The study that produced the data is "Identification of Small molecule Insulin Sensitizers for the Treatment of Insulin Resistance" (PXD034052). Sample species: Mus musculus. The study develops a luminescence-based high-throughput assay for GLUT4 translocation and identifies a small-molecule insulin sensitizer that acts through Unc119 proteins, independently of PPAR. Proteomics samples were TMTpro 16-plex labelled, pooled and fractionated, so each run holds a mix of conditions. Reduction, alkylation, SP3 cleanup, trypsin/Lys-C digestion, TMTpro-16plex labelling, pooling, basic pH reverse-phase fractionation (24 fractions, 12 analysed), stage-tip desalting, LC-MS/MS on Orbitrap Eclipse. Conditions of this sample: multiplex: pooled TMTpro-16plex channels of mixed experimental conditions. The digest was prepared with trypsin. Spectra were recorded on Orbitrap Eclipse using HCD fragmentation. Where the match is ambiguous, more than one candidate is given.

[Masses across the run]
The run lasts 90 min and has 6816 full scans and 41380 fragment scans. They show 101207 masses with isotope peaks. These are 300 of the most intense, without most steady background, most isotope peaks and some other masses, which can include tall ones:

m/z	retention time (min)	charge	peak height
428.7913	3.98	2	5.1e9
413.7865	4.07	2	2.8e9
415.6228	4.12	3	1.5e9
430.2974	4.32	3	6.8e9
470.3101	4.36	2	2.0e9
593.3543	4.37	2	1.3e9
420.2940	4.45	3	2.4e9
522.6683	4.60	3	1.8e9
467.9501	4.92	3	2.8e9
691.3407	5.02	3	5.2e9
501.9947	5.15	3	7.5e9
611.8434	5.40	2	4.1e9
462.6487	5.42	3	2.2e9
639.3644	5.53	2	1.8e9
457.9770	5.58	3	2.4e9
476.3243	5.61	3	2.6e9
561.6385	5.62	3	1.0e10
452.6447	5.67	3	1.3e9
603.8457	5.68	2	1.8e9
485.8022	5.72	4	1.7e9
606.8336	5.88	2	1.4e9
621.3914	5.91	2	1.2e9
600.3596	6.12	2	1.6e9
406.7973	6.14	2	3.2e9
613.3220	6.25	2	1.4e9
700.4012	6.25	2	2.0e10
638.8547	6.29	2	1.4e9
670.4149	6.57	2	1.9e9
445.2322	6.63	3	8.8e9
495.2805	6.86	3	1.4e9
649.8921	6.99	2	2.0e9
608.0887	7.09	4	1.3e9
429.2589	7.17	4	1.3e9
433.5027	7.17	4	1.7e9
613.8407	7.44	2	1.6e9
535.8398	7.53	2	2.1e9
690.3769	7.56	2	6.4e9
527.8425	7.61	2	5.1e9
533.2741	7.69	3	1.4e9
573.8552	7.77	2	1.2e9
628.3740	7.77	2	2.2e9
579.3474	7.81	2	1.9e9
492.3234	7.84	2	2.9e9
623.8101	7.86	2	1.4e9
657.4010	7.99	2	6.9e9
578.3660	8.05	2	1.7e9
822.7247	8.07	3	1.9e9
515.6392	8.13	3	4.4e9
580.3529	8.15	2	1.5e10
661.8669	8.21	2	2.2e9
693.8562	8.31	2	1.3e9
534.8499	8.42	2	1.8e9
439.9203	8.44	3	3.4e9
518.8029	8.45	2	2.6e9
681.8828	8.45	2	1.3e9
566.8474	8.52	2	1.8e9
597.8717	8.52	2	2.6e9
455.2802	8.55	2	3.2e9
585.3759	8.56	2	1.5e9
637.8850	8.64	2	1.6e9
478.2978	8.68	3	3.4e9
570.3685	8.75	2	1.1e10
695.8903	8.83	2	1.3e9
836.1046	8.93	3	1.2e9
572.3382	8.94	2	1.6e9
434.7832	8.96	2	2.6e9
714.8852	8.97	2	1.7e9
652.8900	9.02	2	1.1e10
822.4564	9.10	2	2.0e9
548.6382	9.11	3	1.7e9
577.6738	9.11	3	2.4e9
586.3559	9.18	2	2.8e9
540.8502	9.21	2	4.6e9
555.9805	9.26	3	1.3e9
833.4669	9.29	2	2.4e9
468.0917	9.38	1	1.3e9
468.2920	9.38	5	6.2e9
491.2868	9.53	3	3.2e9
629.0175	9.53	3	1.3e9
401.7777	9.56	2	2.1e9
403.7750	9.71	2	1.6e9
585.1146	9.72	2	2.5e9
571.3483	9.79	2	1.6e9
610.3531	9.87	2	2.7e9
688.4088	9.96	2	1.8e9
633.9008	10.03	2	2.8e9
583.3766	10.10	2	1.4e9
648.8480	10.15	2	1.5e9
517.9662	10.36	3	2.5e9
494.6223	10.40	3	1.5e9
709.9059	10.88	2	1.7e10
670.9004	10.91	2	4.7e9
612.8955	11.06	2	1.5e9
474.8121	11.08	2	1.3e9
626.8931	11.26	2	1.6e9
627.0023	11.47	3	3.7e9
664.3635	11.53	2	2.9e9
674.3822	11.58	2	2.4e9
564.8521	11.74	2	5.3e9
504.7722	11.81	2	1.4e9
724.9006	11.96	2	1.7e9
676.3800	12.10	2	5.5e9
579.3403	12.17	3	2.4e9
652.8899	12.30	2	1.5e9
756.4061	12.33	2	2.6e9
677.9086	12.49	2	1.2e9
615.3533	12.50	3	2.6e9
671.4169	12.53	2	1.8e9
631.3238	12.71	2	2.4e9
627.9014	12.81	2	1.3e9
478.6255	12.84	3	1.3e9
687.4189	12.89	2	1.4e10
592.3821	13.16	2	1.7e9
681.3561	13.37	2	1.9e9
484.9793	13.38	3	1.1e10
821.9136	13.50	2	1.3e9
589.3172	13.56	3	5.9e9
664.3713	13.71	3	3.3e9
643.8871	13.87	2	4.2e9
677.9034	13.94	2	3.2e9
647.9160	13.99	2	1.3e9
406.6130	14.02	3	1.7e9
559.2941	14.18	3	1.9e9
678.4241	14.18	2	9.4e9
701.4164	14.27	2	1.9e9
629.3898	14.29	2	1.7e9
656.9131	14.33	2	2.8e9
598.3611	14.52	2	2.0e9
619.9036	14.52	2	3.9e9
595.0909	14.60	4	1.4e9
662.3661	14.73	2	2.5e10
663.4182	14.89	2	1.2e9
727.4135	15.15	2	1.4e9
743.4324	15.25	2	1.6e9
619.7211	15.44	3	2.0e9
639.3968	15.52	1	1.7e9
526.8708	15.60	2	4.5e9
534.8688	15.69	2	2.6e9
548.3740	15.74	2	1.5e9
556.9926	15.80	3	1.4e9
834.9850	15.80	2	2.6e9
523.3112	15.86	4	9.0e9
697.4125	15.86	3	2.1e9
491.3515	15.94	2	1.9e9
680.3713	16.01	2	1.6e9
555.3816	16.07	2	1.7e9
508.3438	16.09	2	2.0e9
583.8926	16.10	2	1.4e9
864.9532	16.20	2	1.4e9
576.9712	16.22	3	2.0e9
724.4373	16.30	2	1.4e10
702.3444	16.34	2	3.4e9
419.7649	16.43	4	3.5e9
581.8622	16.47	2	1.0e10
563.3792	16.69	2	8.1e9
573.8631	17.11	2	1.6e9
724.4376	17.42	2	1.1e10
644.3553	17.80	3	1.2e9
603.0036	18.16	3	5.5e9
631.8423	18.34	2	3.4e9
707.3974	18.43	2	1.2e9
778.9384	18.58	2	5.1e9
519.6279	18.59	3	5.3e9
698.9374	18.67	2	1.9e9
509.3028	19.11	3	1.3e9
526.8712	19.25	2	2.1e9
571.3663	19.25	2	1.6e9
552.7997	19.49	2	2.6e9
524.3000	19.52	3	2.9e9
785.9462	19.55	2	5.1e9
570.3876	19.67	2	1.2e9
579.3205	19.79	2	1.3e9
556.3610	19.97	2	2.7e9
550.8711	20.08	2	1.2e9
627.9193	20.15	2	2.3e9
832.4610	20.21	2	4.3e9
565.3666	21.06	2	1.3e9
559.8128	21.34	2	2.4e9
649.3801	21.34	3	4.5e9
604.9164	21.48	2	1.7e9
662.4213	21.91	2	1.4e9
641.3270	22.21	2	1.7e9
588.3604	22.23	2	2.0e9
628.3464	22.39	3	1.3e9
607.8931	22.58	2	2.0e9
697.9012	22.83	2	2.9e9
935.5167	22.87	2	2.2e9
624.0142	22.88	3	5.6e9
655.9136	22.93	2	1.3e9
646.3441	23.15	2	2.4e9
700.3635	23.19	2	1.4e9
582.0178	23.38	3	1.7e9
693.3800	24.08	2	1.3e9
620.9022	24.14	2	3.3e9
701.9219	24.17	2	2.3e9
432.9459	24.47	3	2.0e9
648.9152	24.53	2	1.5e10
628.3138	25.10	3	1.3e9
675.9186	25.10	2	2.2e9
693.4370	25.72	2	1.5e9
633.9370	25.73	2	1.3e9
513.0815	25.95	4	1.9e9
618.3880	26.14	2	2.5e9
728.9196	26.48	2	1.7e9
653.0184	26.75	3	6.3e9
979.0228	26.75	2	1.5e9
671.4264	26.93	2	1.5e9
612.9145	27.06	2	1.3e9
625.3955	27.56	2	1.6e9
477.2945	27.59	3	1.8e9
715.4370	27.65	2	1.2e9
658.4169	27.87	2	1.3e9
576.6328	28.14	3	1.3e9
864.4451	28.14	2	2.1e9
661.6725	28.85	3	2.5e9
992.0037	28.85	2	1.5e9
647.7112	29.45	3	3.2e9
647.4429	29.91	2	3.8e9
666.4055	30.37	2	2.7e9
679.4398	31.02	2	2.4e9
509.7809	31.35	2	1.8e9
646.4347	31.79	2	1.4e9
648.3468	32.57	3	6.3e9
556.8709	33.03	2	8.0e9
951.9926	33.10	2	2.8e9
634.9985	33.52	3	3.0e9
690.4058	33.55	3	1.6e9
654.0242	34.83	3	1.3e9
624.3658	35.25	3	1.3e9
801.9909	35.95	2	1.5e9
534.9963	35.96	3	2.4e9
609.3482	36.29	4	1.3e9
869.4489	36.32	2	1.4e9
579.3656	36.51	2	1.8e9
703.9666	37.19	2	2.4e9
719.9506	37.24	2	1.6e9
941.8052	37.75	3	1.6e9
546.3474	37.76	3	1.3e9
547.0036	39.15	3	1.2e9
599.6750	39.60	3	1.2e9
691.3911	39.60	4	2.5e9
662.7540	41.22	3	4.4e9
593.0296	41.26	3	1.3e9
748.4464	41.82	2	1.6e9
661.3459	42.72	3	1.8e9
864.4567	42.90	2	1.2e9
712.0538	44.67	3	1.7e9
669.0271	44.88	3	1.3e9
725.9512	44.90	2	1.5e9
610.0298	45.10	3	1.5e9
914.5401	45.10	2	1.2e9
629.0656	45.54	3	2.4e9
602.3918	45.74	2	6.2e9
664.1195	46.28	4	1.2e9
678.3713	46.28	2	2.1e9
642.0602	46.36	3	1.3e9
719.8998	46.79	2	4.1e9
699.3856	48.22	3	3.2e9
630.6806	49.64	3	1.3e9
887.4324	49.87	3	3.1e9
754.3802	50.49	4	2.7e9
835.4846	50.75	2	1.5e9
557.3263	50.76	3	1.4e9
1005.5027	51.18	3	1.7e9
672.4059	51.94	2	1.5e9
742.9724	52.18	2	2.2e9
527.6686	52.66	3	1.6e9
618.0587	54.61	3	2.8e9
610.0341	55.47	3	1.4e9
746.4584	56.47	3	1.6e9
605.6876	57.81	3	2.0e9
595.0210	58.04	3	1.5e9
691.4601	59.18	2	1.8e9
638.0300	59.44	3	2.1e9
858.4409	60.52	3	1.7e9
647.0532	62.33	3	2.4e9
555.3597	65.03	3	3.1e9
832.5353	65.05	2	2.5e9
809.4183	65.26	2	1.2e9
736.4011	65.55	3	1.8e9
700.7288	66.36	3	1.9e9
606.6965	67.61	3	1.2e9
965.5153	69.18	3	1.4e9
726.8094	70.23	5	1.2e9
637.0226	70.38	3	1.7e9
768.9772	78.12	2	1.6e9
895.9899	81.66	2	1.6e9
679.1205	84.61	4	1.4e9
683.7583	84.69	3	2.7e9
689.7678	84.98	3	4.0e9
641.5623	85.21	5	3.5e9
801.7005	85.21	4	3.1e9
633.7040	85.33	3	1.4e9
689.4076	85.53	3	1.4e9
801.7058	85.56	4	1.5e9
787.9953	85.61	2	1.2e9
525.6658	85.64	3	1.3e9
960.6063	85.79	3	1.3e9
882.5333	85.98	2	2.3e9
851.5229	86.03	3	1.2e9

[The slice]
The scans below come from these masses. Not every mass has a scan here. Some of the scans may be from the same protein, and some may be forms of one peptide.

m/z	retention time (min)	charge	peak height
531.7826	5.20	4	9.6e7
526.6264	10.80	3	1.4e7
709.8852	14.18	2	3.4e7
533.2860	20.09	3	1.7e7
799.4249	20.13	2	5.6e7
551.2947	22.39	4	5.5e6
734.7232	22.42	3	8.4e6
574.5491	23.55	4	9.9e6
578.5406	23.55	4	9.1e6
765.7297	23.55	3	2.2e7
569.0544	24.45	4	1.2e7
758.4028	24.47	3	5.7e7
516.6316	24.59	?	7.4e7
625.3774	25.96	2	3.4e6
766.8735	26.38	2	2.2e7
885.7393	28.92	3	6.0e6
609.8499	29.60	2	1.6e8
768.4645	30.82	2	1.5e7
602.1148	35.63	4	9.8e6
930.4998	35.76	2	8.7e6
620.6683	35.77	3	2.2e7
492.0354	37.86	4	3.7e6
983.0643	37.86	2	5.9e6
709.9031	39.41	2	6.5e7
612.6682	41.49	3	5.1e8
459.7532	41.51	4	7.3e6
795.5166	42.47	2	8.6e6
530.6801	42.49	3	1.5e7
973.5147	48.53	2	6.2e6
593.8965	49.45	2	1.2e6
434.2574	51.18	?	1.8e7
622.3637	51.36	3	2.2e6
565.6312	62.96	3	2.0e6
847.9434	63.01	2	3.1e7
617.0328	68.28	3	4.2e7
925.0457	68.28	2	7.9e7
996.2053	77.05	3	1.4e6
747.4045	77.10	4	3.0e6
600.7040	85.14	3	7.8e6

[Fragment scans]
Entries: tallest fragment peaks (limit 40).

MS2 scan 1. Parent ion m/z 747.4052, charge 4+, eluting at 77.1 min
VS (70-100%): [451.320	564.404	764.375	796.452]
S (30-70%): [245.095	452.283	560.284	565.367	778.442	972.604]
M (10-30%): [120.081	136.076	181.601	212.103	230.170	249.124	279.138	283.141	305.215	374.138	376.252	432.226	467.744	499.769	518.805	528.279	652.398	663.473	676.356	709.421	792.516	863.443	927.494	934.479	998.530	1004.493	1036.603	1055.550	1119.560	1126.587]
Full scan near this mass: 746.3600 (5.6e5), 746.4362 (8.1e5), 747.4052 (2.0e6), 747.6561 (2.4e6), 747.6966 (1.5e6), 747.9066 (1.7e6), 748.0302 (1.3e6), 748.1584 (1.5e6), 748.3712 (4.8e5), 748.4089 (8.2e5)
Candidate: (+304.21)-FISGSMAGATAQTFIYPM(+15.99)EVLK(+304.21)
P(correct): 99%
Source protein: Mitochondrial adenyl nucleotide antiporter SLC25A24 (Slc25a24, Q8BMD8)
Fragment ions: immonium F (120.081); immonium Y (136.076); int(PM(+15.99)) (245.095); int(TF) (249.124); cleaved tag (305.215); int(PM(+15.99)E) (374.138); y1 (451.320); b1 (452.283); y6^2 (518.805); y2 (564.404); b2 (565.367); b3 (652.398); y3 (663.473); b4 (709.421); b5-H2O (778.442); y4 (792.516); b5 (796.452); b6 (927.494); y6-CH4SO (972.604); b7 (998.530); y6 (1036.603); b8 (1055.550); b9 (1126.587)

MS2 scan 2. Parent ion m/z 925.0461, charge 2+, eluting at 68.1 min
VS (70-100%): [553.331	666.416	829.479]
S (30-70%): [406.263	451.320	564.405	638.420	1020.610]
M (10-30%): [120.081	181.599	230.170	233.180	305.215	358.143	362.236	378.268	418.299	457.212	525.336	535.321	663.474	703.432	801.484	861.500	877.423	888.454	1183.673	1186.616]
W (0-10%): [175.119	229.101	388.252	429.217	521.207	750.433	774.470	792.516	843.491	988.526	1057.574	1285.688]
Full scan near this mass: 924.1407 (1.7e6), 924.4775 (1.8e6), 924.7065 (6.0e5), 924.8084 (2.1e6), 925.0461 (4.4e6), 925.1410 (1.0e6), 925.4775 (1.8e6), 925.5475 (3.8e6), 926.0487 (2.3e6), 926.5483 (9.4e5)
Against scan 1, this peptide measures about 1137.51 Da lighter. Recurring here: scan 1's y1, y2, y3 and y4.
Candidate: (+304.21)-TFIYPMEVLK(+304.21)
P(correct): 99%
Source protein: Mitochondrial adenyl nucleotide antiporter SLC25A24 (Slc25a24, Q8BMD8)
Fragment ions: immonium F (120.081); int(PM) (229.101); cleaved tag (305.215); int(PME) (358.143); a1 (378.268); b1 (406.263); y1 (451.320); int(PMEV) (457.212); int(YPME) (521.207); a2 (525.336); b2-H2O (535.321); b2 (553.331); y2 (564.405); a3 (638.420); y3 (663.474); b3 (666.416); y4 (792.516); a4 (801.484); b4 (829.479); y6 (1020.610); b6 (1057.574); y7 (1183.673); b7 (1186.616); b8 (1285.688)

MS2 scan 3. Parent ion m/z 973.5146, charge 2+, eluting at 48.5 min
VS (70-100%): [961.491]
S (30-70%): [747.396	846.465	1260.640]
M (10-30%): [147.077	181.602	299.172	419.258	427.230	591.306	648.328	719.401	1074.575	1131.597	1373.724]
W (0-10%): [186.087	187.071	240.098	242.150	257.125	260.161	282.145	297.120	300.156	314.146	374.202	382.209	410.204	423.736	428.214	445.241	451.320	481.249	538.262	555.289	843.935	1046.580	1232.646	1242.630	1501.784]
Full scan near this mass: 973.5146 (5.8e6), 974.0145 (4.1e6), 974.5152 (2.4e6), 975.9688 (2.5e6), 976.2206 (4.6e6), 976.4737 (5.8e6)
Candidate: (+304.21)-NGDGVVDIGELQQGLQ
P(correct): 99%
Source protein: Mitochondrial adenyl nucleotide antiporter SLC25A24 (Slc25a24, Q8BMD8)
Fragment ions: y1 (147.077); int(QG) (186.087); int(GE) (187.071); y2-H2O (242.150); int(QQ) (257.125); y2 (260.161); y3-H2O (299.172); y3-NH3 (300.156); int(QQG) (314.146); b1 (419.258); y4-H2O (427.230); y4-NH3 (428.214); y4 (445.241); b3 (591.306); b4 (648.328); a5 (719.401); b5 (747.396); b6 (846.465); b7 (961.491); a8 (1046.580); b8 (1074.575); b9 (1131.597); a10 (1232.646); b10-H2O (1242.630); b10 (1260.640); b11 (1373.724); b12 (1501.784)

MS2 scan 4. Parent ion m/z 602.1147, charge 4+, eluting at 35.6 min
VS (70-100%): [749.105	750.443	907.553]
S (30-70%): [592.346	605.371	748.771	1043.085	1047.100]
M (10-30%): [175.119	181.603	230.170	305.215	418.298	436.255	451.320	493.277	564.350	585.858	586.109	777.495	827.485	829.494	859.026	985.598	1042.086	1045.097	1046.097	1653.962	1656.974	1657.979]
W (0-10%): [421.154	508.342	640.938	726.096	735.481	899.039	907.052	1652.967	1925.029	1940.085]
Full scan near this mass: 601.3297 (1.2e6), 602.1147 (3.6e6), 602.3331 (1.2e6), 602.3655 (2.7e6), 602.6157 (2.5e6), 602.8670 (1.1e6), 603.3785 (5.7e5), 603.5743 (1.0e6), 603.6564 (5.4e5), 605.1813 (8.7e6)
Candidate: (+304.21)-MGVPYC(+57.02)IIK(+304.21)GK(+304.21)AR
P(correct): 99%
Source protein: Large ribosomal subunit protein eL8 (Rpl7a, P12970)
Fragment ions: y1 (175.119); cleaved tag (305.215); int(PYC(+57.02)) (421.154); b1 (436.255); b2 (493.277); a3 (564.350); b3 (592.346); y10^3 (605.371); y6^2 (640.938); y4 (735.481); y8^2 (777.495); y9^2 (859.026); y10-NH3^2 (899.039); y10^2 (907.553); y12^2 (985.598); b9-H2O (1652.967); b9-H2O 13C (1653.962)

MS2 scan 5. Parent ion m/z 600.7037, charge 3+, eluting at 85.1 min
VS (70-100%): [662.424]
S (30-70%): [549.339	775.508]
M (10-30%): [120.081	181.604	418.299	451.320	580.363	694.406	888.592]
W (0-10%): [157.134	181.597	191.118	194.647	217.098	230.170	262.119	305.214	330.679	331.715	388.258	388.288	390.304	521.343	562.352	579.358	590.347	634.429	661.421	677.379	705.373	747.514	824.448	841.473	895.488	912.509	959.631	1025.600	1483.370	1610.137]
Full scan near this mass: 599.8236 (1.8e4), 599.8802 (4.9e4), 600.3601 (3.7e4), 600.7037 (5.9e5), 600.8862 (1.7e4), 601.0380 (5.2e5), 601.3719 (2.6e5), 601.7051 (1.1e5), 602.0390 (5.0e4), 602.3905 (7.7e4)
Candidate: (+304.21)-LMLILAFNEK(+304.21)
P(correct): 99%
Source protein: Bax inhibitor 1 (Tmbim6, Q9D2C7)
Fragment ions: immonium F (120.081); int(FN) (262.119); cleaved tag (305.214); a1 (390.304); b1 (418.299); y1 (451.320); a2 (521.343); b2 (549.339); y2-H2O (562.352); y2 (580.363); a3 (634.429); b3 (662.424); y3-NH3 (677.379); y3 (694.406); a4 (747.514); b4 (775.508); y4-NH3 (824.448); y4 (841.473); b5 (888.592); y5-NH3 (895.488); y5 (912.509); b6 (959.631); y6 (1025.600)

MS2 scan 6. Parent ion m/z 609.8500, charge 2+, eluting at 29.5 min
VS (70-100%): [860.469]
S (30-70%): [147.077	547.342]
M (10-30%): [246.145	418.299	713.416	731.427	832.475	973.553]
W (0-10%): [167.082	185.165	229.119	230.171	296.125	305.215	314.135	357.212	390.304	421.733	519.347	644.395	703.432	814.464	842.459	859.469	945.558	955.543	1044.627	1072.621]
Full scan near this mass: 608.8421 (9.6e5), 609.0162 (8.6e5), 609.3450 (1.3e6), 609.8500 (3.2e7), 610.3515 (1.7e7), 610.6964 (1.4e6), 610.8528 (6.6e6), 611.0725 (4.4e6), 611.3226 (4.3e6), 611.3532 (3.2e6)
Candidate: (+304.21)-IEPSEIVQ
P(correct): 99%
Source protein: Mitochondrial adenyl nucleotide antiporter SLC25A24 (Slc25a24, Q8BMD8)
Fragment ions: y1 (147.077); y2-NH3 (229.119); y2 (246.145); int(EPS-H2O) (296.125); cleaved tag (305.215); int(EPS) (314.135); a1 (390.304); b1 (418.299); a2 (519.347); b2 (547.342); b3 (644.395); a4 (703.432); b4-H2O (713.416); b4 (731.427); a5 (832.475); b5-H2O (842.459); b5 (860.469); a6 (945.558); b6-H2O (955.543); b6 (973.553); a7 (1044.627); b7 (1072.621)

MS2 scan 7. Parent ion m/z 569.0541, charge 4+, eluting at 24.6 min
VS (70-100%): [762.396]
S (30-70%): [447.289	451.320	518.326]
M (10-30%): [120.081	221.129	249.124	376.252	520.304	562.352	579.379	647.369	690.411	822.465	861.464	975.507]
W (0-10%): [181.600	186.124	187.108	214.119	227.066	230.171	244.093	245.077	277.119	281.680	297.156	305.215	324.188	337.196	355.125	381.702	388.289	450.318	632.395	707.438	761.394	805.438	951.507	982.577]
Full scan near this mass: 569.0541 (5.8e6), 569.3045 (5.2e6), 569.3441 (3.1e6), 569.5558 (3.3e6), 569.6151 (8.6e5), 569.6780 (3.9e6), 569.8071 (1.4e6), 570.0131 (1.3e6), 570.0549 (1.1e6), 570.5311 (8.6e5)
Candidate: (+304.21)-AAAEDVNVTFEDQQK(+304.21)
P(correct): 99%
Source protein: Prefoldin subunit 4 (Pfdn4, Q3UWL8)
Fragment ions: immonium F (120.081); int(VN-CO) (186.124); int(VN) (214.119); int(TF-CO) (221.129); int(ED-H2O) (227.066); int(DQ) (244.093); int(ED) (245.077); int(TF) (249.124); int(FE) (277.119); y2-NH3^2 (281.680); cleaved tag (305.215); b1 (376.252); b2 (447.289); y1 (451.320); b3 (518.326); y2-NH3 (562.352); y2 (579.379); b4 (647.369); y3-NH3 (690.411); y3 (707.438); b5 (762.396); y4-NH3 (805.438); y4 (822.465); b6 (861.464); y5 (951.507); b7 (975.507)

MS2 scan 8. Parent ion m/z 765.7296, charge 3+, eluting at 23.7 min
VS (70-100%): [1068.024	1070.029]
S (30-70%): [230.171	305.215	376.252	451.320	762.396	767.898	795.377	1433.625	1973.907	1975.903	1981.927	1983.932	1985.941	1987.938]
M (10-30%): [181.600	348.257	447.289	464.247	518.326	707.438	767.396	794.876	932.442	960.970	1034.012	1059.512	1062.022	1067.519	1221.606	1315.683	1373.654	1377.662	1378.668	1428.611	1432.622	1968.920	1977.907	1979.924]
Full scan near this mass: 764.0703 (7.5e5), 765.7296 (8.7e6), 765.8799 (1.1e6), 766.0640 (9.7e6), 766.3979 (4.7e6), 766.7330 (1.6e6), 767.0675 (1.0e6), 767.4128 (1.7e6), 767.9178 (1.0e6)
Relative to scan 7, the neutral mass is about 21.98 Da heavier. Shared peaks include scan 7's b1, b2, b3, b5, y1 and y3.
Candidate: (+304.21)-AAAEDVNVTFEDQQK(+304.21) with a sodium ion in place of a proton (+21.982 Da) (unlocalised)
P(correct): 90%
Source protein: Prefoldin subunit 4 (Pfdn4, Q3UWL8)
Fragment ions: cleaved tag (305.215); a1 (348.257); b1 (376.252); b2 (447.289); y1 (451.320); b3 (518.326); y3 (707.438); b5 (762.396); y10^2 (767.396); y7 (1221.606)

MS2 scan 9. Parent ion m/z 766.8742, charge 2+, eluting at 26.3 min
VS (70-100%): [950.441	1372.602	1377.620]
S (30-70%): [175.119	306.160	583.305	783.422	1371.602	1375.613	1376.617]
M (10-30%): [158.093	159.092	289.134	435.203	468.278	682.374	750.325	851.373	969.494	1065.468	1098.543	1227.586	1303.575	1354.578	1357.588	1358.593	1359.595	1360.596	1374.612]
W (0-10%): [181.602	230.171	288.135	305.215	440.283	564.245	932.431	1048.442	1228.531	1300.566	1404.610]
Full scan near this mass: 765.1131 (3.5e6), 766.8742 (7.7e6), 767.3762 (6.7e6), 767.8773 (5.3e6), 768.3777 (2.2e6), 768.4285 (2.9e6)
Candidate: (+304.21)-YDVTWEEMR
P(correct): 99%
Source protein: ER membrane protein complex subunit 2 (Emc2, Q9CRD2)
Fragment ions: y1-NH3 (158.093); immonium W (159.092); y1 (175.119); int(TW) (288.135); y2-NH3 (289.134); cleaved tag (305.215); y2 (306.160); y3 (435.203); a1 (440.283); b1 (468.278); y4 (564.245); b2 (583.305); b3 (682.374); y5 (750.325); b4 (783.422); y6 (851.373); y7-H2O (932.431); y7 (950.441); b5 (969.494); y8-NH3 (1048.442); y8 (1065.468); b6 (1098.543); b7 (1227.586)

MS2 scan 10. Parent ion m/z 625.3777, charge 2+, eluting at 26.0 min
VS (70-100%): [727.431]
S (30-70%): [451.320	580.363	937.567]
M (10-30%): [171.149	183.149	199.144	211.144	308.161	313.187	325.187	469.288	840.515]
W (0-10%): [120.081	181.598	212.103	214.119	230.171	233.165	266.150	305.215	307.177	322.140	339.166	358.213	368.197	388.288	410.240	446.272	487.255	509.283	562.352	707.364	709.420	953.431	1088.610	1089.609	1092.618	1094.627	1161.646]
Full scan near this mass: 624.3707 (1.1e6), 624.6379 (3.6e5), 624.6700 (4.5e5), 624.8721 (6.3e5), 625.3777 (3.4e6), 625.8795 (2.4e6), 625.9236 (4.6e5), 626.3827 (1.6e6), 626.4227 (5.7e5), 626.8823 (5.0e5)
Candidate: VVNPLFEK(+304.21)
P(correct): 99%
Source protein: Large ribosomal subunit protein eL8 (Rpl7a, P12970)
Fragment ions: immonium F (120.081); a2 (171.149); int(PL-CO) (183.149); b2 (199.144); int(PL) (211.144); int(NP) (212.103); int(VN) (214.119); cleaved tag (305.215); b3 (313.187); int(NPL) (325.187); int(PLF) (358.213); b4 (410.240); y1 (451.320); y5^2 (469.288); int(PLFE) (487.255); y2-H2O (562.352); y2 (580.363); y3-H2O (709.420); y3 (727.431); y4 (840.515); y5 (937.567)

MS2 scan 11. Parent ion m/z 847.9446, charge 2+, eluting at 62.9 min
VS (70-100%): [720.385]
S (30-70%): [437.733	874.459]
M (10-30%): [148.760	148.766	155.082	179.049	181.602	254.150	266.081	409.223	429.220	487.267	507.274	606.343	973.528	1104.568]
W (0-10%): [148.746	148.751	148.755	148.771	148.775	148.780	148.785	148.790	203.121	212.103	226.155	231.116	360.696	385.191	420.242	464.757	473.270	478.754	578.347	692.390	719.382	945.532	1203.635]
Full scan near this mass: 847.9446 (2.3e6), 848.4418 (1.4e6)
Candidate: (+304.21)-DSVNPGVMVLLSC(+57.02)
P(correct): 99%
Source protein: Mitochondrial adenyl nucleotide antiporter SLC25A24 (Slc25a24, Q8BMD8)
Fragment ions: int(PG) (155.082); y1 (179.049); int(VM-CO) (203.121); int(NP) (212.103); int(VM) (231.116); int(PGV) (254.150); y2 (266.081); int(PGVM) (385.191); b1 (420.242); b2 (507.274); a3 (578.347); b3 (606.343); a4 (692.390); b4 (720.385); b6 (874.459); a7 (945.532); b7 (973.528); b8 (1104.568); b9 (1203.635)

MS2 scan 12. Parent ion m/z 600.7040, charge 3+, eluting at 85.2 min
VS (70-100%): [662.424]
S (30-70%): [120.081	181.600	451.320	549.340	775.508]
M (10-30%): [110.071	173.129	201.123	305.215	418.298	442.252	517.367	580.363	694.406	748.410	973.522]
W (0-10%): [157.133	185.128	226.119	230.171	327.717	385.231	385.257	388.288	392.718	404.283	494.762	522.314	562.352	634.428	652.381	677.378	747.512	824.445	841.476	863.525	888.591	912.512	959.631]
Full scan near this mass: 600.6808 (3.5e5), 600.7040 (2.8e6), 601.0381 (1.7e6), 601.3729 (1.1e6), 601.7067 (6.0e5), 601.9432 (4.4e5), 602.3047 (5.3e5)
The same precursor as scan 5 and at about the same time. Shared peaks include scan 5's b4, b5, b6, y1, y2, y3, y4 and y5.
Candidate: (+304.21)-LMLILAFNEK(+304.21)
P(correct): 99%
Source protein: Bax inhibitor 1 (Tmbim6, Q9D2C7)
Fragment ions: immonium F (120.081); int(LA-CO) (157.133); int(LA) (185.128); cleaved tag (305.215); b1 (418.298); y1 (451.320); b2 (549.340); y2-H2O (562.352); y2 (580.363); a3 (634.428); b3 (662.424); y3-NH3 (677.378); y3 (694.406); a4 (747.512); b4 (775.508); y4-NH3 (824.445); y4 (841.476); b5 (888.591); y5 (912.512); b6 (959.631)

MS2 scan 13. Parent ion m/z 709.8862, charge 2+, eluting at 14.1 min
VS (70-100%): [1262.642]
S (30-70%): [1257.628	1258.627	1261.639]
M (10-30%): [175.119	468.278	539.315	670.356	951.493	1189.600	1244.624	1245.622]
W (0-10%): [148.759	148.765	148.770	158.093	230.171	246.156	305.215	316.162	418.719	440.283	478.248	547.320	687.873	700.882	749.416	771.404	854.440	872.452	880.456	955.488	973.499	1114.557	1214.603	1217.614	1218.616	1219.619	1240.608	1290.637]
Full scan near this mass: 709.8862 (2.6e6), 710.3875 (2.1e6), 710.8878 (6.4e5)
Candidate: (+304.21)-YAMTTTLSAR
P(correct): 99%
Source protein: MYG1 exonuclease (Myg1, Q9JK81)
Fragment ions: y1-NH3 (158.093); y1 (175.119); y2 (246.156); cleaved tag (305.215); y3-NH3 (316.162); a1 (440.283); b1 (468.278); b2 (539.315); y5 (547.320); b3 (670.356); prec-H2O^2 (700.882); y7 (749.416); b4 (771.404); b5-H2O (854.440); b5 (872.452); y8 (880.456); y9 (951.493); b6-H2O (955.488); b6 (973.499)

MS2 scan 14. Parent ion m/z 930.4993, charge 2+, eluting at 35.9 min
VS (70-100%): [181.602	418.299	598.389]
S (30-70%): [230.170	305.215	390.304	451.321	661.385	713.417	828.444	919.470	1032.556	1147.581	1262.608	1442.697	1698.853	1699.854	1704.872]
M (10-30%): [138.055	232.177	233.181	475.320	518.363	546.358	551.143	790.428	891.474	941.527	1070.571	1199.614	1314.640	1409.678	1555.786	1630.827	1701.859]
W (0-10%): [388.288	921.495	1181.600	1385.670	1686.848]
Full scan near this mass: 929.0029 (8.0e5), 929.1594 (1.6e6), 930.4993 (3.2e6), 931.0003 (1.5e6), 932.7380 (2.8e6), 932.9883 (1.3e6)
Candidate: (+304.21)-IGADEEIDDFK(+304.21)
P(correct): 99%
Source protein: Peptidyl-prolyl cis-trans isomerase-like 4 (Ppil4, Q9CXG3)
Fragment ions: cleaved tag (305.215); a1 (390.304); b1 (418.299); y1 (451.321); b2 (475.320); a3 (518.363); b3 (546.358); y2 (598.389); b4 (661.385); y3 (713.417); b5 (790.428); y4 (828.444); a6 (891.474); b6 (919.470); prec-H2O^2 (921.495); y5 (941.527); b7 (1032.556); y6 (1070.571); b8 (1147.581); y7-H2O (1181.600); y7 (1199.614); b9 (1262.608); y8 (1314.640); y9 (1385.670); b10 (1409.678); y10 (1442.697)

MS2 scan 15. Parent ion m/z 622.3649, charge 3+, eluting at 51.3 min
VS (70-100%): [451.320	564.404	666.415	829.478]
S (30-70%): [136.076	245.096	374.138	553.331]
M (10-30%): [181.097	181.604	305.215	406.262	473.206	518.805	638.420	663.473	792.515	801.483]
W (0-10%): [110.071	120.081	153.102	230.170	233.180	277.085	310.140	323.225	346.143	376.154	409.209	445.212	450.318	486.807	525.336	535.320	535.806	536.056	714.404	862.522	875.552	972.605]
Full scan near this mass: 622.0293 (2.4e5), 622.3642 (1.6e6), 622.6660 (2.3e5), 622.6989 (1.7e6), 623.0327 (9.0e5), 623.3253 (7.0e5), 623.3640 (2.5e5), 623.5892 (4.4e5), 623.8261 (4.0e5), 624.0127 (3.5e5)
Against scan 2, the neutral mass is about 16.00 Da heavier. Recurring here: that scan's b1, b2, b3, b4, y1, y2, y3 and y4.
Candidate: (+304.21)-TFIYPM(+15.99)EVLK(+304.21)
P(correct): 95%
Source protein: Mitochondrial adenyl nucleotide antiporter SLC25A24 (Slc25a24, Q8BMD8)
Fragment ions: immonium F (120.081); immonium Y (136.076); int(PM(+15.99)) (245.096); int(M(+15.99)E) (277.085); cleaved tag (305.215); int(PM(+15.99)E) (374.138); int(M(+15.99)EV) (376.154); b1 (406.262); y1 (451.320); int(PM(+15.99)EV) (473.206); y6-CH4SO^2 (486.807); y6^2 (518.805); a2 (525.336); b2-H2O (535.320); b2 (553.331); y2 (564.404); a3 (638.420); y3 (663.473); b3 (666.415); y4 (792.515); a4 (801.483); b4 (829.478); y5-CH4SO (875.552); y6-CH4SO (972.605)

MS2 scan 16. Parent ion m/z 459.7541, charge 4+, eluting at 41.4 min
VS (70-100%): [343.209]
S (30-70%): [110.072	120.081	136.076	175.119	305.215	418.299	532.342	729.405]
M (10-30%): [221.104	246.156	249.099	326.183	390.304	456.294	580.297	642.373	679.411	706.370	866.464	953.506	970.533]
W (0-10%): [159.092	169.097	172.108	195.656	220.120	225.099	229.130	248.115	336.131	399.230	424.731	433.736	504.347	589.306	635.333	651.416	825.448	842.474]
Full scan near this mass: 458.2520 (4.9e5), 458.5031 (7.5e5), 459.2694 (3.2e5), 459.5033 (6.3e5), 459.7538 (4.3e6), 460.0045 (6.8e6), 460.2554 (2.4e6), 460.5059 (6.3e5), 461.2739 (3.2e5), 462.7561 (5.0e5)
Candidate: (+304.21)-LNFYQHSWLPAR
P(correct): 99%
Source protein: MYG1 exonuclease (Myg1, Q9JK81)
Fragment ions: immonium H (110.072); immonium F (120.081); immonium Y (136.076); immonium W (159.092); int(PA) (169.097); y3^2 (172.108); y1 (175.119); int(HS) (225.099); y2-NH3 (229.130); y2 (246.156); cleaved tag (305.215); y3-NH3 (326.183); y3 (343.209); a1 (390.304); b1 (418.299); y7-H2O^2 (424.731); y7^2 (433.736); y4 (456.294); a2 (504.347); b2 (532.342); b7-NH3^2 (589.306); y5 (642.373); a3 (651.416); b3 (679.411); y6 (729.405); b4-NH3 (825.448); b4 (842.474); y7 (866.464); b5-NH3 (953.506); b5 (970.533)

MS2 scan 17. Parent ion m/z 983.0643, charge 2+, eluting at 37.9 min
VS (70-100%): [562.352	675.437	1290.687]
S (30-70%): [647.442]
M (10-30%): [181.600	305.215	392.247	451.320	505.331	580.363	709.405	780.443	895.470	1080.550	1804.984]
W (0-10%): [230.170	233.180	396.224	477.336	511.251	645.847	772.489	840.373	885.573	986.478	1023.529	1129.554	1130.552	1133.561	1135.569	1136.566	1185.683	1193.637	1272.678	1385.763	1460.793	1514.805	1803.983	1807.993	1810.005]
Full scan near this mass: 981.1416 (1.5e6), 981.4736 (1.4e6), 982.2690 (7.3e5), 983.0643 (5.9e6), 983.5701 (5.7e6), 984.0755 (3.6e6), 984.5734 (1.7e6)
Candidate: (+304.21)-SLGIPLGQDAEEK(+304.21)
P(correct): 99%
Source protein: Mitochondrial adenyl nucleotide antiporter SLC25A24 (Slc25a24, Q8BMD8)
Fragment ions: cleaved tag (305.215); b1 (392.247); int(PLGQ) (396.224); y1 (451.320); a2 (477.336); b2 (505.331); int(PLGQD) (511.251); b3 (562.352); y2 (580.363); y9^2 (645.847); a4 (647.442); b4 (675.437); y3 (709.405); b5 (772.489); y4 (780.443); b6 (885.573); y5 (895.470); y6 (1023.529); y7 (1080.550); b9 (1185.683); y8 (1193.637); y9-H2O (1272.678); y9 (1290.687); b11 (1385.763); y11 (1460.793); b12 (1514.805)

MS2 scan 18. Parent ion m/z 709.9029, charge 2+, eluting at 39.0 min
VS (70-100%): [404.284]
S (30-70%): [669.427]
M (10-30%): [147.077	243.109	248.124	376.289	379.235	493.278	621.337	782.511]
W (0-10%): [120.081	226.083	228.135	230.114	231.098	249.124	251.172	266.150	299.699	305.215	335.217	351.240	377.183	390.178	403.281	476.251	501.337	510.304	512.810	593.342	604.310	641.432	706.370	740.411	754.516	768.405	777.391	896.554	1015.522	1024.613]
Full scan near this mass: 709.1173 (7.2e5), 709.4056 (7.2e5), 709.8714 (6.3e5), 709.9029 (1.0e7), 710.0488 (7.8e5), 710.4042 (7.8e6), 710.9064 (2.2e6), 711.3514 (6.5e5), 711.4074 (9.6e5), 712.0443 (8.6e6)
Candidate: (+304.21)-VPPAINQFTQ
P(correct): 99%
Source protein: Large ribosomal subunit protein eL8 (Rpl7a, P12970)
Fragment ions: immonium F (120.081); y1 (147.077); int(IN) (228.135); y2-H2O (230.114); y2-NH3 (231.098); int(NQ) (243.109); y2 (248.124); int(FT) (249.124); int(PPA) (266.150); cleaved tag (305.215); a1 (376.289); y3-H2O (377.183); int(PPAI) (379.235); int(NQF) (390.178); b1 (404.284); int(PPAIN) (493.278); b2 (501.337); int(PPAINQ) (621.337); a4 (641.432); b4 (669.427); a5 (754.516); b5 (782.511); b6 (896.554); y9 (1015.522); b7 (1024.613)

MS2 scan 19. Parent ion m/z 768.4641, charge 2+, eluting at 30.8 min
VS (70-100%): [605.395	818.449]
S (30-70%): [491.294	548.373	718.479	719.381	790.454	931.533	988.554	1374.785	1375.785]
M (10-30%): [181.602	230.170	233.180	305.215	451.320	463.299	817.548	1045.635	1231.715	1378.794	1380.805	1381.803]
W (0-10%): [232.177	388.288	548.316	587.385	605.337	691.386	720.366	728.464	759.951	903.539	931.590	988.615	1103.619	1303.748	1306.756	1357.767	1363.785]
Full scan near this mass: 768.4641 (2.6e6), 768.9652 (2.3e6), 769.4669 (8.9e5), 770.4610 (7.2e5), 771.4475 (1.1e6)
Candidate: (+304.21)-WGGNVLGPK(+304.21)
P(correct): 99%
Source protein: Large ribosomal subunit protein eL8 (Rpl7a, P12970)
Fragment ions: cleaved tag (305.215); y1 (451.320); a1 (463.299); b1 (491.294); b2 (548.316); y2 (548.373); y3-H2O (587.385); b3 (605.337); y3 (605.395); a4 (691.386); y4 (718.479); b4 (719.381); prec-NH3^2 (759.951); a5 (790.454); y5 (817.548); b5 (818.449); a6 (903.539); b6 (931.533); y6 (931.590); b7 (988.554); y7 (988.615); y8 (1045.635)

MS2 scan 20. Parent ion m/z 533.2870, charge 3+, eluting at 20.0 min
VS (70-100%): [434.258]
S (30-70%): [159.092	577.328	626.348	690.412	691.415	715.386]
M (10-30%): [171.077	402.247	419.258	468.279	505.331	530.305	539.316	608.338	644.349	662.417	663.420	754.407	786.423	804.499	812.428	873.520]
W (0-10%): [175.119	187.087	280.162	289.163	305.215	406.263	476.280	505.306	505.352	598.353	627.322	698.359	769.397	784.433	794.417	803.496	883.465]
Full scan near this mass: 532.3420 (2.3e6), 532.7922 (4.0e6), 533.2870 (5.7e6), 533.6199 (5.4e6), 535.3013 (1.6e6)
Candidate: (+304.21)-YASWAANQINR
P(correct): 99%
Source protein: ER membrane protein complex subunit 2 (Emc2, Q9CRD2)
Fragment ions: immonium W (159.092); y1 (175.119); y2 (289.163); cleaved tag (305.215); y3 (402.247); b1 (468.279); y4 (530.305); b2 (539.316); a3 (598.353); b3-H2O (608.338); b3 (626.348); y5-NH3 (627.322); y5 (644.349); y6-NH3 (698.359); y6 (715.386); y7-NH3 (769.397); a4 (784.433); y7 (786.423); b4-H2O (794.417); b4 (812.428); b5 (883.465)

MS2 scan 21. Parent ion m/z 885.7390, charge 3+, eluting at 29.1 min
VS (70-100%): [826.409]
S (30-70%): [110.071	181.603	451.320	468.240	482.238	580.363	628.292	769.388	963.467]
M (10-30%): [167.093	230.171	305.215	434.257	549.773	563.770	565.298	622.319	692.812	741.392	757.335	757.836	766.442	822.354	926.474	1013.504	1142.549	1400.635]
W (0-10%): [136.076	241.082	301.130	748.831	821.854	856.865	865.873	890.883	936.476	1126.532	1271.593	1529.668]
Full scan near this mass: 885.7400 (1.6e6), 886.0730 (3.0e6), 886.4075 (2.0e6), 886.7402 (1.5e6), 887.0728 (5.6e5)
Candidate: (+304.21)-EMGFGHYEEEESC(+57.02)WEK(+304.21)
P(correct): 99%
Source protein: Peptidyl-prolyl cis-trans isomerase-like 4 (Ppil4, Q9CXG3)
Fragment ions: immonium H (110.071); immonium Y (136.076); int(HY) (301.130); cleaved tag (305.215); b1 (434.257); y1 (451.320); b6^2 (482.238); b7^2 (563.770); b2 (565.298); y2 (580.363); b3 (622.319); b8^2 (628.292); b9^2 (692.812); a4 (741.392); b10^2 (757.335); y3 (766.442); b4 (769.388); b11^2 (821.854); b11^2 13C (822.354); b5 (826.409); y4 (926.474); b6 (963.467); y5 (1013.504); b7 (1126.532); y6 (1142.549); y7 (1271.593); y8 (1400.635); y9 (1529.668)

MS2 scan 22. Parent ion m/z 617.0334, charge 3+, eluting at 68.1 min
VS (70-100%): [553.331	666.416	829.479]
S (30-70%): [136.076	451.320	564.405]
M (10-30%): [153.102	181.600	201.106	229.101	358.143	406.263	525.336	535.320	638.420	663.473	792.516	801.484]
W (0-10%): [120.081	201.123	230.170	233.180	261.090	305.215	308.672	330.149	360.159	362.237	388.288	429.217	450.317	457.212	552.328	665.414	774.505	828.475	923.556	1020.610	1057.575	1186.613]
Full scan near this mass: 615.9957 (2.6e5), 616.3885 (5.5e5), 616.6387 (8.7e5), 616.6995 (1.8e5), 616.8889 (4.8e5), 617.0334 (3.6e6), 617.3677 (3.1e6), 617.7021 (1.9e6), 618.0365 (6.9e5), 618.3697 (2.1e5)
Same neutral mass as scan 2, in a different charge state and at about the same time. Recurring here: scan 2's b4, b6, b7, y1, y2, y3, y4 and y6.
Candidate: (+304.21)-TFIYPMEVLK(+304.21)
P(correct): 99%
Source protein: Mitochondrial adenyl nucleotide antiporter SLC25A24 (Slc25a24, Q8BMD8)
Fragment ions: immonium F (120.081); immonium Y (136.076); int(PM-CO) (201.106); int(PM) (229.101); int(ME) (261.090); cleaved tag (305.215); int(PME) (358.143); int(MEV) (360.159); b1 (406.263); y1 (451.320); int(PMEV) (457.212); a2 (525.336); b2-H2O (535.320); b2 (553.331); y2 (564.405); a3 (638.420); y3 (663.473); b3 (666.416); y4-H2O (774.505); y4 (792.516); a4 (801.484); b4 (829.479); y5 (923.556); y6 (1020.610); b6 (1057.575); b7 (1186.613)

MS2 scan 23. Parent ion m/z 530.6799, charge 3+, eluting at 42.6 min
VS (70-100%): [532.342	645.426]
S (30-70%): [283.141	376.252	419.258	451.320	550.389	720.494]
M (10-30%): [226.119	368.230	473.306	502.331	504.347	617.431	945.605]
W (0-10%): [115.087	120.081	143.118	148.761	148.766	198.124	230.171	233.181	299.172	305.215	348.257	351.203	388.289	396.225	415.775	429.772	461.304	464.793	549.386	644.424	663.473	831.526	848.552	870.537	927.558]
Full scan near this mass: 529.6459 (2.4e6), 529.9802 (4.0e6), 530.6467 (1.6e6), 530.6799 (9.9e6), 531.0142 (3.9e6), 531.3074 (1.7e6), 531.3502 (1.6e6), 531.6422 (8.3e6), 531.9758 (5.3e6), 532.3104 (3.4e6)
Candidate: (+304.21)-NLIPQGIVK(+304.21)
P(correct): 99%
Source protein: Tumor suppressor candidate 2 (Tusc2, Q9WVF8)
Fragment ions: int(PQ-CO) (198.124); int(PQ) (226.119); int(PQG) (283.141); int(QGI) (299.172); cleaved tag (305.215); int(IPQG) (396.225); b1 (419.258); y1 (451.320); y6-NH3^2 (464.793); y6^2 (473.306); a2 (504.347); b2 (532.342); y2 (550.389); a3 (617.431); b3 (645.426); y3 (663.473); y4 (720.494); y5-NH3 (831.526); y5 (848.552); b5 (870.537); b6 (927.558); y6 (945.605)

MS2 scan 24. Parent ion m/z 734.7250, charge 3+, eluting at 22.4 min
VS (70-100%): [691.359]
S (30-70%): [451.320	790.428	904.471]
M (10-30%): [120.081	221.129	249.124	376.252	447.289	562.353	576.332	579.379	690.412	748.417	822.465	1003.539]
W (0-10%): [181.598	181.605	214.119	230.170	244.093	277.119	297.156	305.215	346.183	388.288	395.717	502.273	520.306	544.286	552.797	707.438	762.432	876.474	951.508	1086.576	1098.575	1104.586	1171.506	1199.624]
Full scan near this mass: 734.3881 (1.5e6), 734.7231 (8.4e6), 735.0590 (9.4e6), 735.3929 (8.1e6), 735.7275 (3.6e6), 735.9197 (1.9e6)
Against scan 7, this peptide measures about 71.03 Da lighter. Shared peaks include scan 7's b1, b2, y1, y2, y3, y4 and y5. Shifted by that mass: that scan's b4 to 576.332 (b3 here), b5 to 691.359 (b4 here), b6 to 790.428 (b5 here), b7 to 904.471 (b6 here).
Candidate: (+304.21)-AAEDVNVTFEDQQK(+304.21)
P(correct): 99%
Source protein: Prefoldin subunit 4 (Pfdn4, Q3UWL8)
Fragment ions: immonium F (120.081); int(VN) (214.119); int(TF-CO) (221.129); int(DQ) (244.093); int(TF) (249.124); int(FE) (277.119); cleaved tag (305.215); b1 (376.252); b2 (447.289); y1 (451.320); y2-NH3 (562.353); b3 (576.332); y2 (579.379); y3-NH3 (690.412); b4 (691.359); y3 (707.438); a5 (762.432); b5 (790.428); y4 (822.465); a6 (876.474); b6 (904.471); y5 (951.508); b7 (1003.539); b8-H2O (1086.576); y6 (1098.575); b8 (1104.586); y7 (1199.624)

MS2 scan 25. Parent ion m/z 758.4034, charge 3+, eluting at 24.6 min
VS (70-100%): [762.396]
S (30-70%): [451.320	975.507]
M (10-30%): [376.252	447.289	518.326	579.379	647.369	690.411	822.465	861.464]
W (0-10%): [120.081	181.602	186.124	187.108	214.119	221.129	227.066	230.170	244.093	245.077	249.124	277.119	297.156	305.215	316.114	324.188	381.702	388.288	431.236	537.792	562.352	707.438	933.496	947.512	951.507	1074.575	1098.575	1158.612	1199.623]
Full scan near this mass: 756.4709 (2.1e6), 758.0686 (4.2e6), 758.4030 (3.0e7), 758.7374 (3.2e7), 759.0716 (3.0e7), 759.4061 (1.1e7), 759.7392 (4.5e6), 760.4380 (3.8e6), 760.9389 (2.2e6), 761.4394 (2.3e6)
Same neutral mass as scan 7, in a different charge state and at about the same time. Recurring here: scan 7's b5, b6, b7, y1, y2, y3, y4 and y5.
Candidate: (+304.21)-AAAEDVNVTFEDQQK(+304.21)
P(correct): 99%
Source protein: Prefoldin subunit 4 (Pfdn4, Q3UWL8)
Fragment ions: immonium F (120.081); int(VN-CO) (186.124); int(VN) (214.119); int(TF-CO) (221.129); int(ED-H2O) (227.066); int(DQ) (244.093); int(ED) (245.077); int(TF) (249.124); int(FE) (277.119); cleaved tag (305.215); int(AED) (316.114); b1 (376.252); b2 (447.289); y1 (451.320); b3 (518.326); y2-NH3 (562.352); y2 (579.379); b4 (647.369); y3-NH3 (690.411); y3 (707.438); b5 (762.396); y4 (822.465); b6 (861.464); y5-H2O (933.496); a7 (947.512); y5 (951.507); b7 (975.507); b8 (1074.575); y6 (1098.575); y7 (1199.623)

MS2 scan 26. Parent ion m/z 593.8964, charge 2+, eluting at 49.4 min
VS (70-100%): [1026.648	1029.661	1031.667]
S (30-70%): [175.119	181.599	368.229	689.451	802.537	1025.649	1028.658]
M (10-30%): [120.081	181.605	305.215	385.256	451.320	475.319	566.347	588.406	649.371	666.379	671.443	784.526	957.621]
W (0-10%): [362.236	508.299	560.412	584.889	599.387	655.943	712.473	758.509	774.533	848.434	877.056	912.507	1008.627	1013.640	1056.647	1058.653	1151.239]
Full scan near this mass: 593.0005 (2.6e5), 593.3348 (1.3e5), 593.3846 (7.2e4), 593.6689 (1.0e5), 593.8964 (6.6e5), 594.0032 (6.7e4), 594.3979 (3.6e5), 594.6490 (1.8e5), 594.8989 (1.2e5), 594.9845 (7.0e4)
Candidate: (+304.21)-GILTLPLR
P(correct): 90%
Source protein: MYG1 exonuclease (Myg1, Q9JK81)
Fragment ions: y1 (175.119); cleaved tag (305.215); b1 (362.236); y3-NH3 (368.229); y3 (385.256); b2 (475.319); a3 (560.412); prec-H2O^2 (584.889); b3 (588.406); y5 (599.387); b4-H2O (671.443); b4 (689.451); y6 (712.473); b5-H2O (784.526); b5 (802.537)

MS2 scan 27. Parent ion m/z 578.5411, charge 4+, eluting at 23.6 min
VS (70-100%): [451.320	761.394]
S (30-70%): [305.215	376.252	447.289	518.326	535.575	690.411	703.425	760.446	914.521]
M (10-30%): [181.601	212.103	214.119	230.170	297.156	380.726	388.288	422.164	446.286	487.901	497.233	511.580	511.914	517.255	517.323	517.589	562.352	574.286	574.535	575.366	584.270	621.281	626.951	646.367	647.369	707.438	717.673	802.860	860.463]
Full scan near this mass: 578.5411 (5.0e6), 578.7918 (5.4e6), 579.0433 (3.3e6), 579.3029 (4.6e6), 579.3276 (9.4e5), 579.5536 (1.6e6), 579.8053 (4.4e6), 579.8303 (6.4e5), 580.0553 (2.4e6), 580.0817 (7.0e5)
Candidate: (+304.21)-AAAEDVNVTFEDQQK(+304.21) with a calcium ion in place of two protons (+37.947 Da) (unlocalised)
P(correct): 40%
Source protein: Prefoldin subunit 4 (Pfdn4, Q3UWL8), if the peptide is right
Fragment ions: cleaved tag (305.215); b1 (376.252); b2 (447.289); y1 (451.320); b3 (518.326); y2-NH3 (562.352); prec-NH3^4 (574.286); prec-NH3^4 13C (574.535); b4 (647.369); y3-NH3 (690.411); y3 (707.438)

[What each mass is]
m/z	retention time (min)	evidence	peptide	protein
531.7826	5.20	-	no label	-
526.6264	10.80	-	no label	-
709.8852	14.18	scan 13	(+304.21)-YAMTTTLSAR	Myg1
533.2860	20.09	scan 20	(+304.21)-YASWAANQINR	Emc2
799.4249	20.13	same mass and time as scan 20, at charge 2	(+304.21)-YASWAANQINR	Emc2
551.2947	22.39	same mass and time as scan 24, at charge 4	(+304.21)-AAEDVNVTFEDQQK(+304.21)	Pfdn4
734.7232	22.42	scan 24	(+304.21)-AAEDVNVTFEDQQK(+304.21)	Pfdn4
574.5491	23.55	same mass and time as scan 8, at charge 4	(+304.21)-AAAEDVNVTFEDQQK(+304.21), carrying a sodium ion in place of a proton (+21.982 Da) at an undetermined site	Pfdn4
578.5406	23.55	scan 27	(+304.21)-AAAEDVNVTFEDQQK(+304.21) and a calcium ion in place of two protons (+37.947 Da), position not fixed by the fragments (only a guess)	Pfdn4, if the peptide is right
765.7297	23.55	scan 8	(+304.21)-AAAEDVNVTFEDQQK(+304.21) with a sodium ion in place of a proton (+21.982 Da) (unlocalised)	Pfdn4
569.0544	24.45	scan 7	(+304.21)-AAAEDVNVTFEDQQK(+304.21)	Pfdn4
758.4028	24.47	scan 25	(+304.21)-AAAEDVNVTFEDQQK(+304.21)	Pfdn4
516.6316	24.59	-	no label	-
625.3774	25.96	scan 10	VVNPLFEK(+304.21)	Rpl7a
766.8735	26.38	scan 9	(+304.21)-YDVTWEEMR	Emc2
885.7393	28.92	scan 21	(+304.21)-EMGFGHYEEEESC(+57.02)WEK(+304.21)	Ppil4
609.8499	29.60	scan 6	(+304.21)-IEPSEIVQ	Slc25a24
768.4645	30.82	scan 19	(+304.21)-WGGNVLGPK(+304.21)	Rpl7a
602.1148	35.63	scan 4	(+304.21)-MGVPYC(+57.02)IIK(+304.21)GK(+304.21)AR	Rpl7a
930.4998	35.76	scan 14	(+304.21)-IGADEEIDDFK(+304.21)	Ppil4
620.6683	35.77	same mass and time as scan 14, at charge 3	(+304.21)-IGADEEIDDFK(+304.21)	Ppil4
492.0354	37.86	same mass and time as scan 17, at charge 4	(+304.21)-SLGIPLGQDAEEK(+304.21)	Slc25a24
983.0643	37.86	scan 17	(+304.21)-SLGIPLGQDAEEK(+304.21)	Slc25a24
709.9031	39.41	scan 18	(+304.21)-VPPAINQFTQ	Rpl7a
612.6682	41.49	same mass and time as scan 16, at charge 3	(+304.21)-LNFYQHSWLPAR	Myg1
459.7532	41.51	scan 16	(+304.21)-LNFYQHSWLPAR	Myg1
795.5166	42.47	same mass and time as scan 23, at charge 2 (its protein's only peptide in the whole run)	(+304.21)-NLIPQGIVK(+304.21)	Tusc2 (rests on one peptide)
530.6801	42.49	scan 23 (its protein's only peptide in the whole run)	(+304.21)-NLIPQGIVK(+304.21)	Tusc2 (rests on one peptide)
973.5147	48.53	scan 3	(+304.21)-NGDGVVDIGELQQGLQ	Slc25a24
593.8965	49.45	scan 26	(+304.21)-GILTLPLR	Myg1
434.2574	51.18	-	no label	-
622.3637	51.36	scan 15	(+304.21)-TFIYPM(+15.99)EVLK(+304.21)	Slc25a24
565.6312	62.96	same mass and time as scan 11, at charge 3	(+304.21)-DSVNPGVMVLLSC(+57.02)	Slc25a24
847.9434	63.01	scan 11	(+304.21)-DSVNPGVMVLLSC(+57.02)	Slc25a24
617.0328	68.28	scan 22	(+304.21)-TFIYPMEVLK(+304.21)	Slc25a24
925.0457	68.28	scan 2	(+304.21)-TFIYPMEVLK(+304.21)	Slc25a24
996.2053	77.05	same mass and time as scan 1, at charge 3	(+304.21)-FISGSMAGATAQTFIYPM(+15.99)EVLK(+304.21)	Slc25a24
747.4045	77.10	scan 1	(+304.21)-FISGSMAGATAQTFIYPM(+15.99)EVLK(+304.21)	Slc25a24
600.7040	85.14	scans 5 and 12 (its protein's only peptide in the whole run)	(+304.21)-LMLILAFNEK(+304.21)	Tmbim6 (rests on one peptide)

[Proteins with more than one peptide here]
- Scans 1, 2, 3, 6, 11, 15, 17 and 22: 6 peptides of Mitochondrial adenyl nucleotide antiporter SLC25A24 (Slc25a24, Q8BMD8). These scans cover residues 34-62, 106-113, 290-311 and 377-389 of its 475 residues.
- Scans 4, 10, 18 and 19: 4 peptides of Large ribosomal subunit protein eL8 (Rpl7a, P12970). These scans cover residues 27-34, 76-85, 177-189 and 237-245 of its 266 residues.
- Scans 7, 8, 24 and 25: 2 peptides of Prefoldin subunit 4 (Pfdn4, Q3UWL8). These scans cover residues 8-22 of its 134 residues. Scan 27 may belong here too.
- Scans 9 and 20: 2 peptides of ER membrane protein complex subunit 2 (Emc2, Q9CRD2). These scans cover residues 8-16 and 256-266 of its 297 residues.
- Scans 13, 16 and 26: 3 peptides of MYG1 exonuclease (Myg1, Q9JK81). These scans cover residues 8-15, 188-197 and 231-242 of its 380 residues.
- Scans 14 and 21: 2 peptides of Peptidyl-prolyl cis-trans isomerase-like 4 (Ppil4, Q9CXG3). These scans cover residues 191-201 and 414-429 of its 492 residues.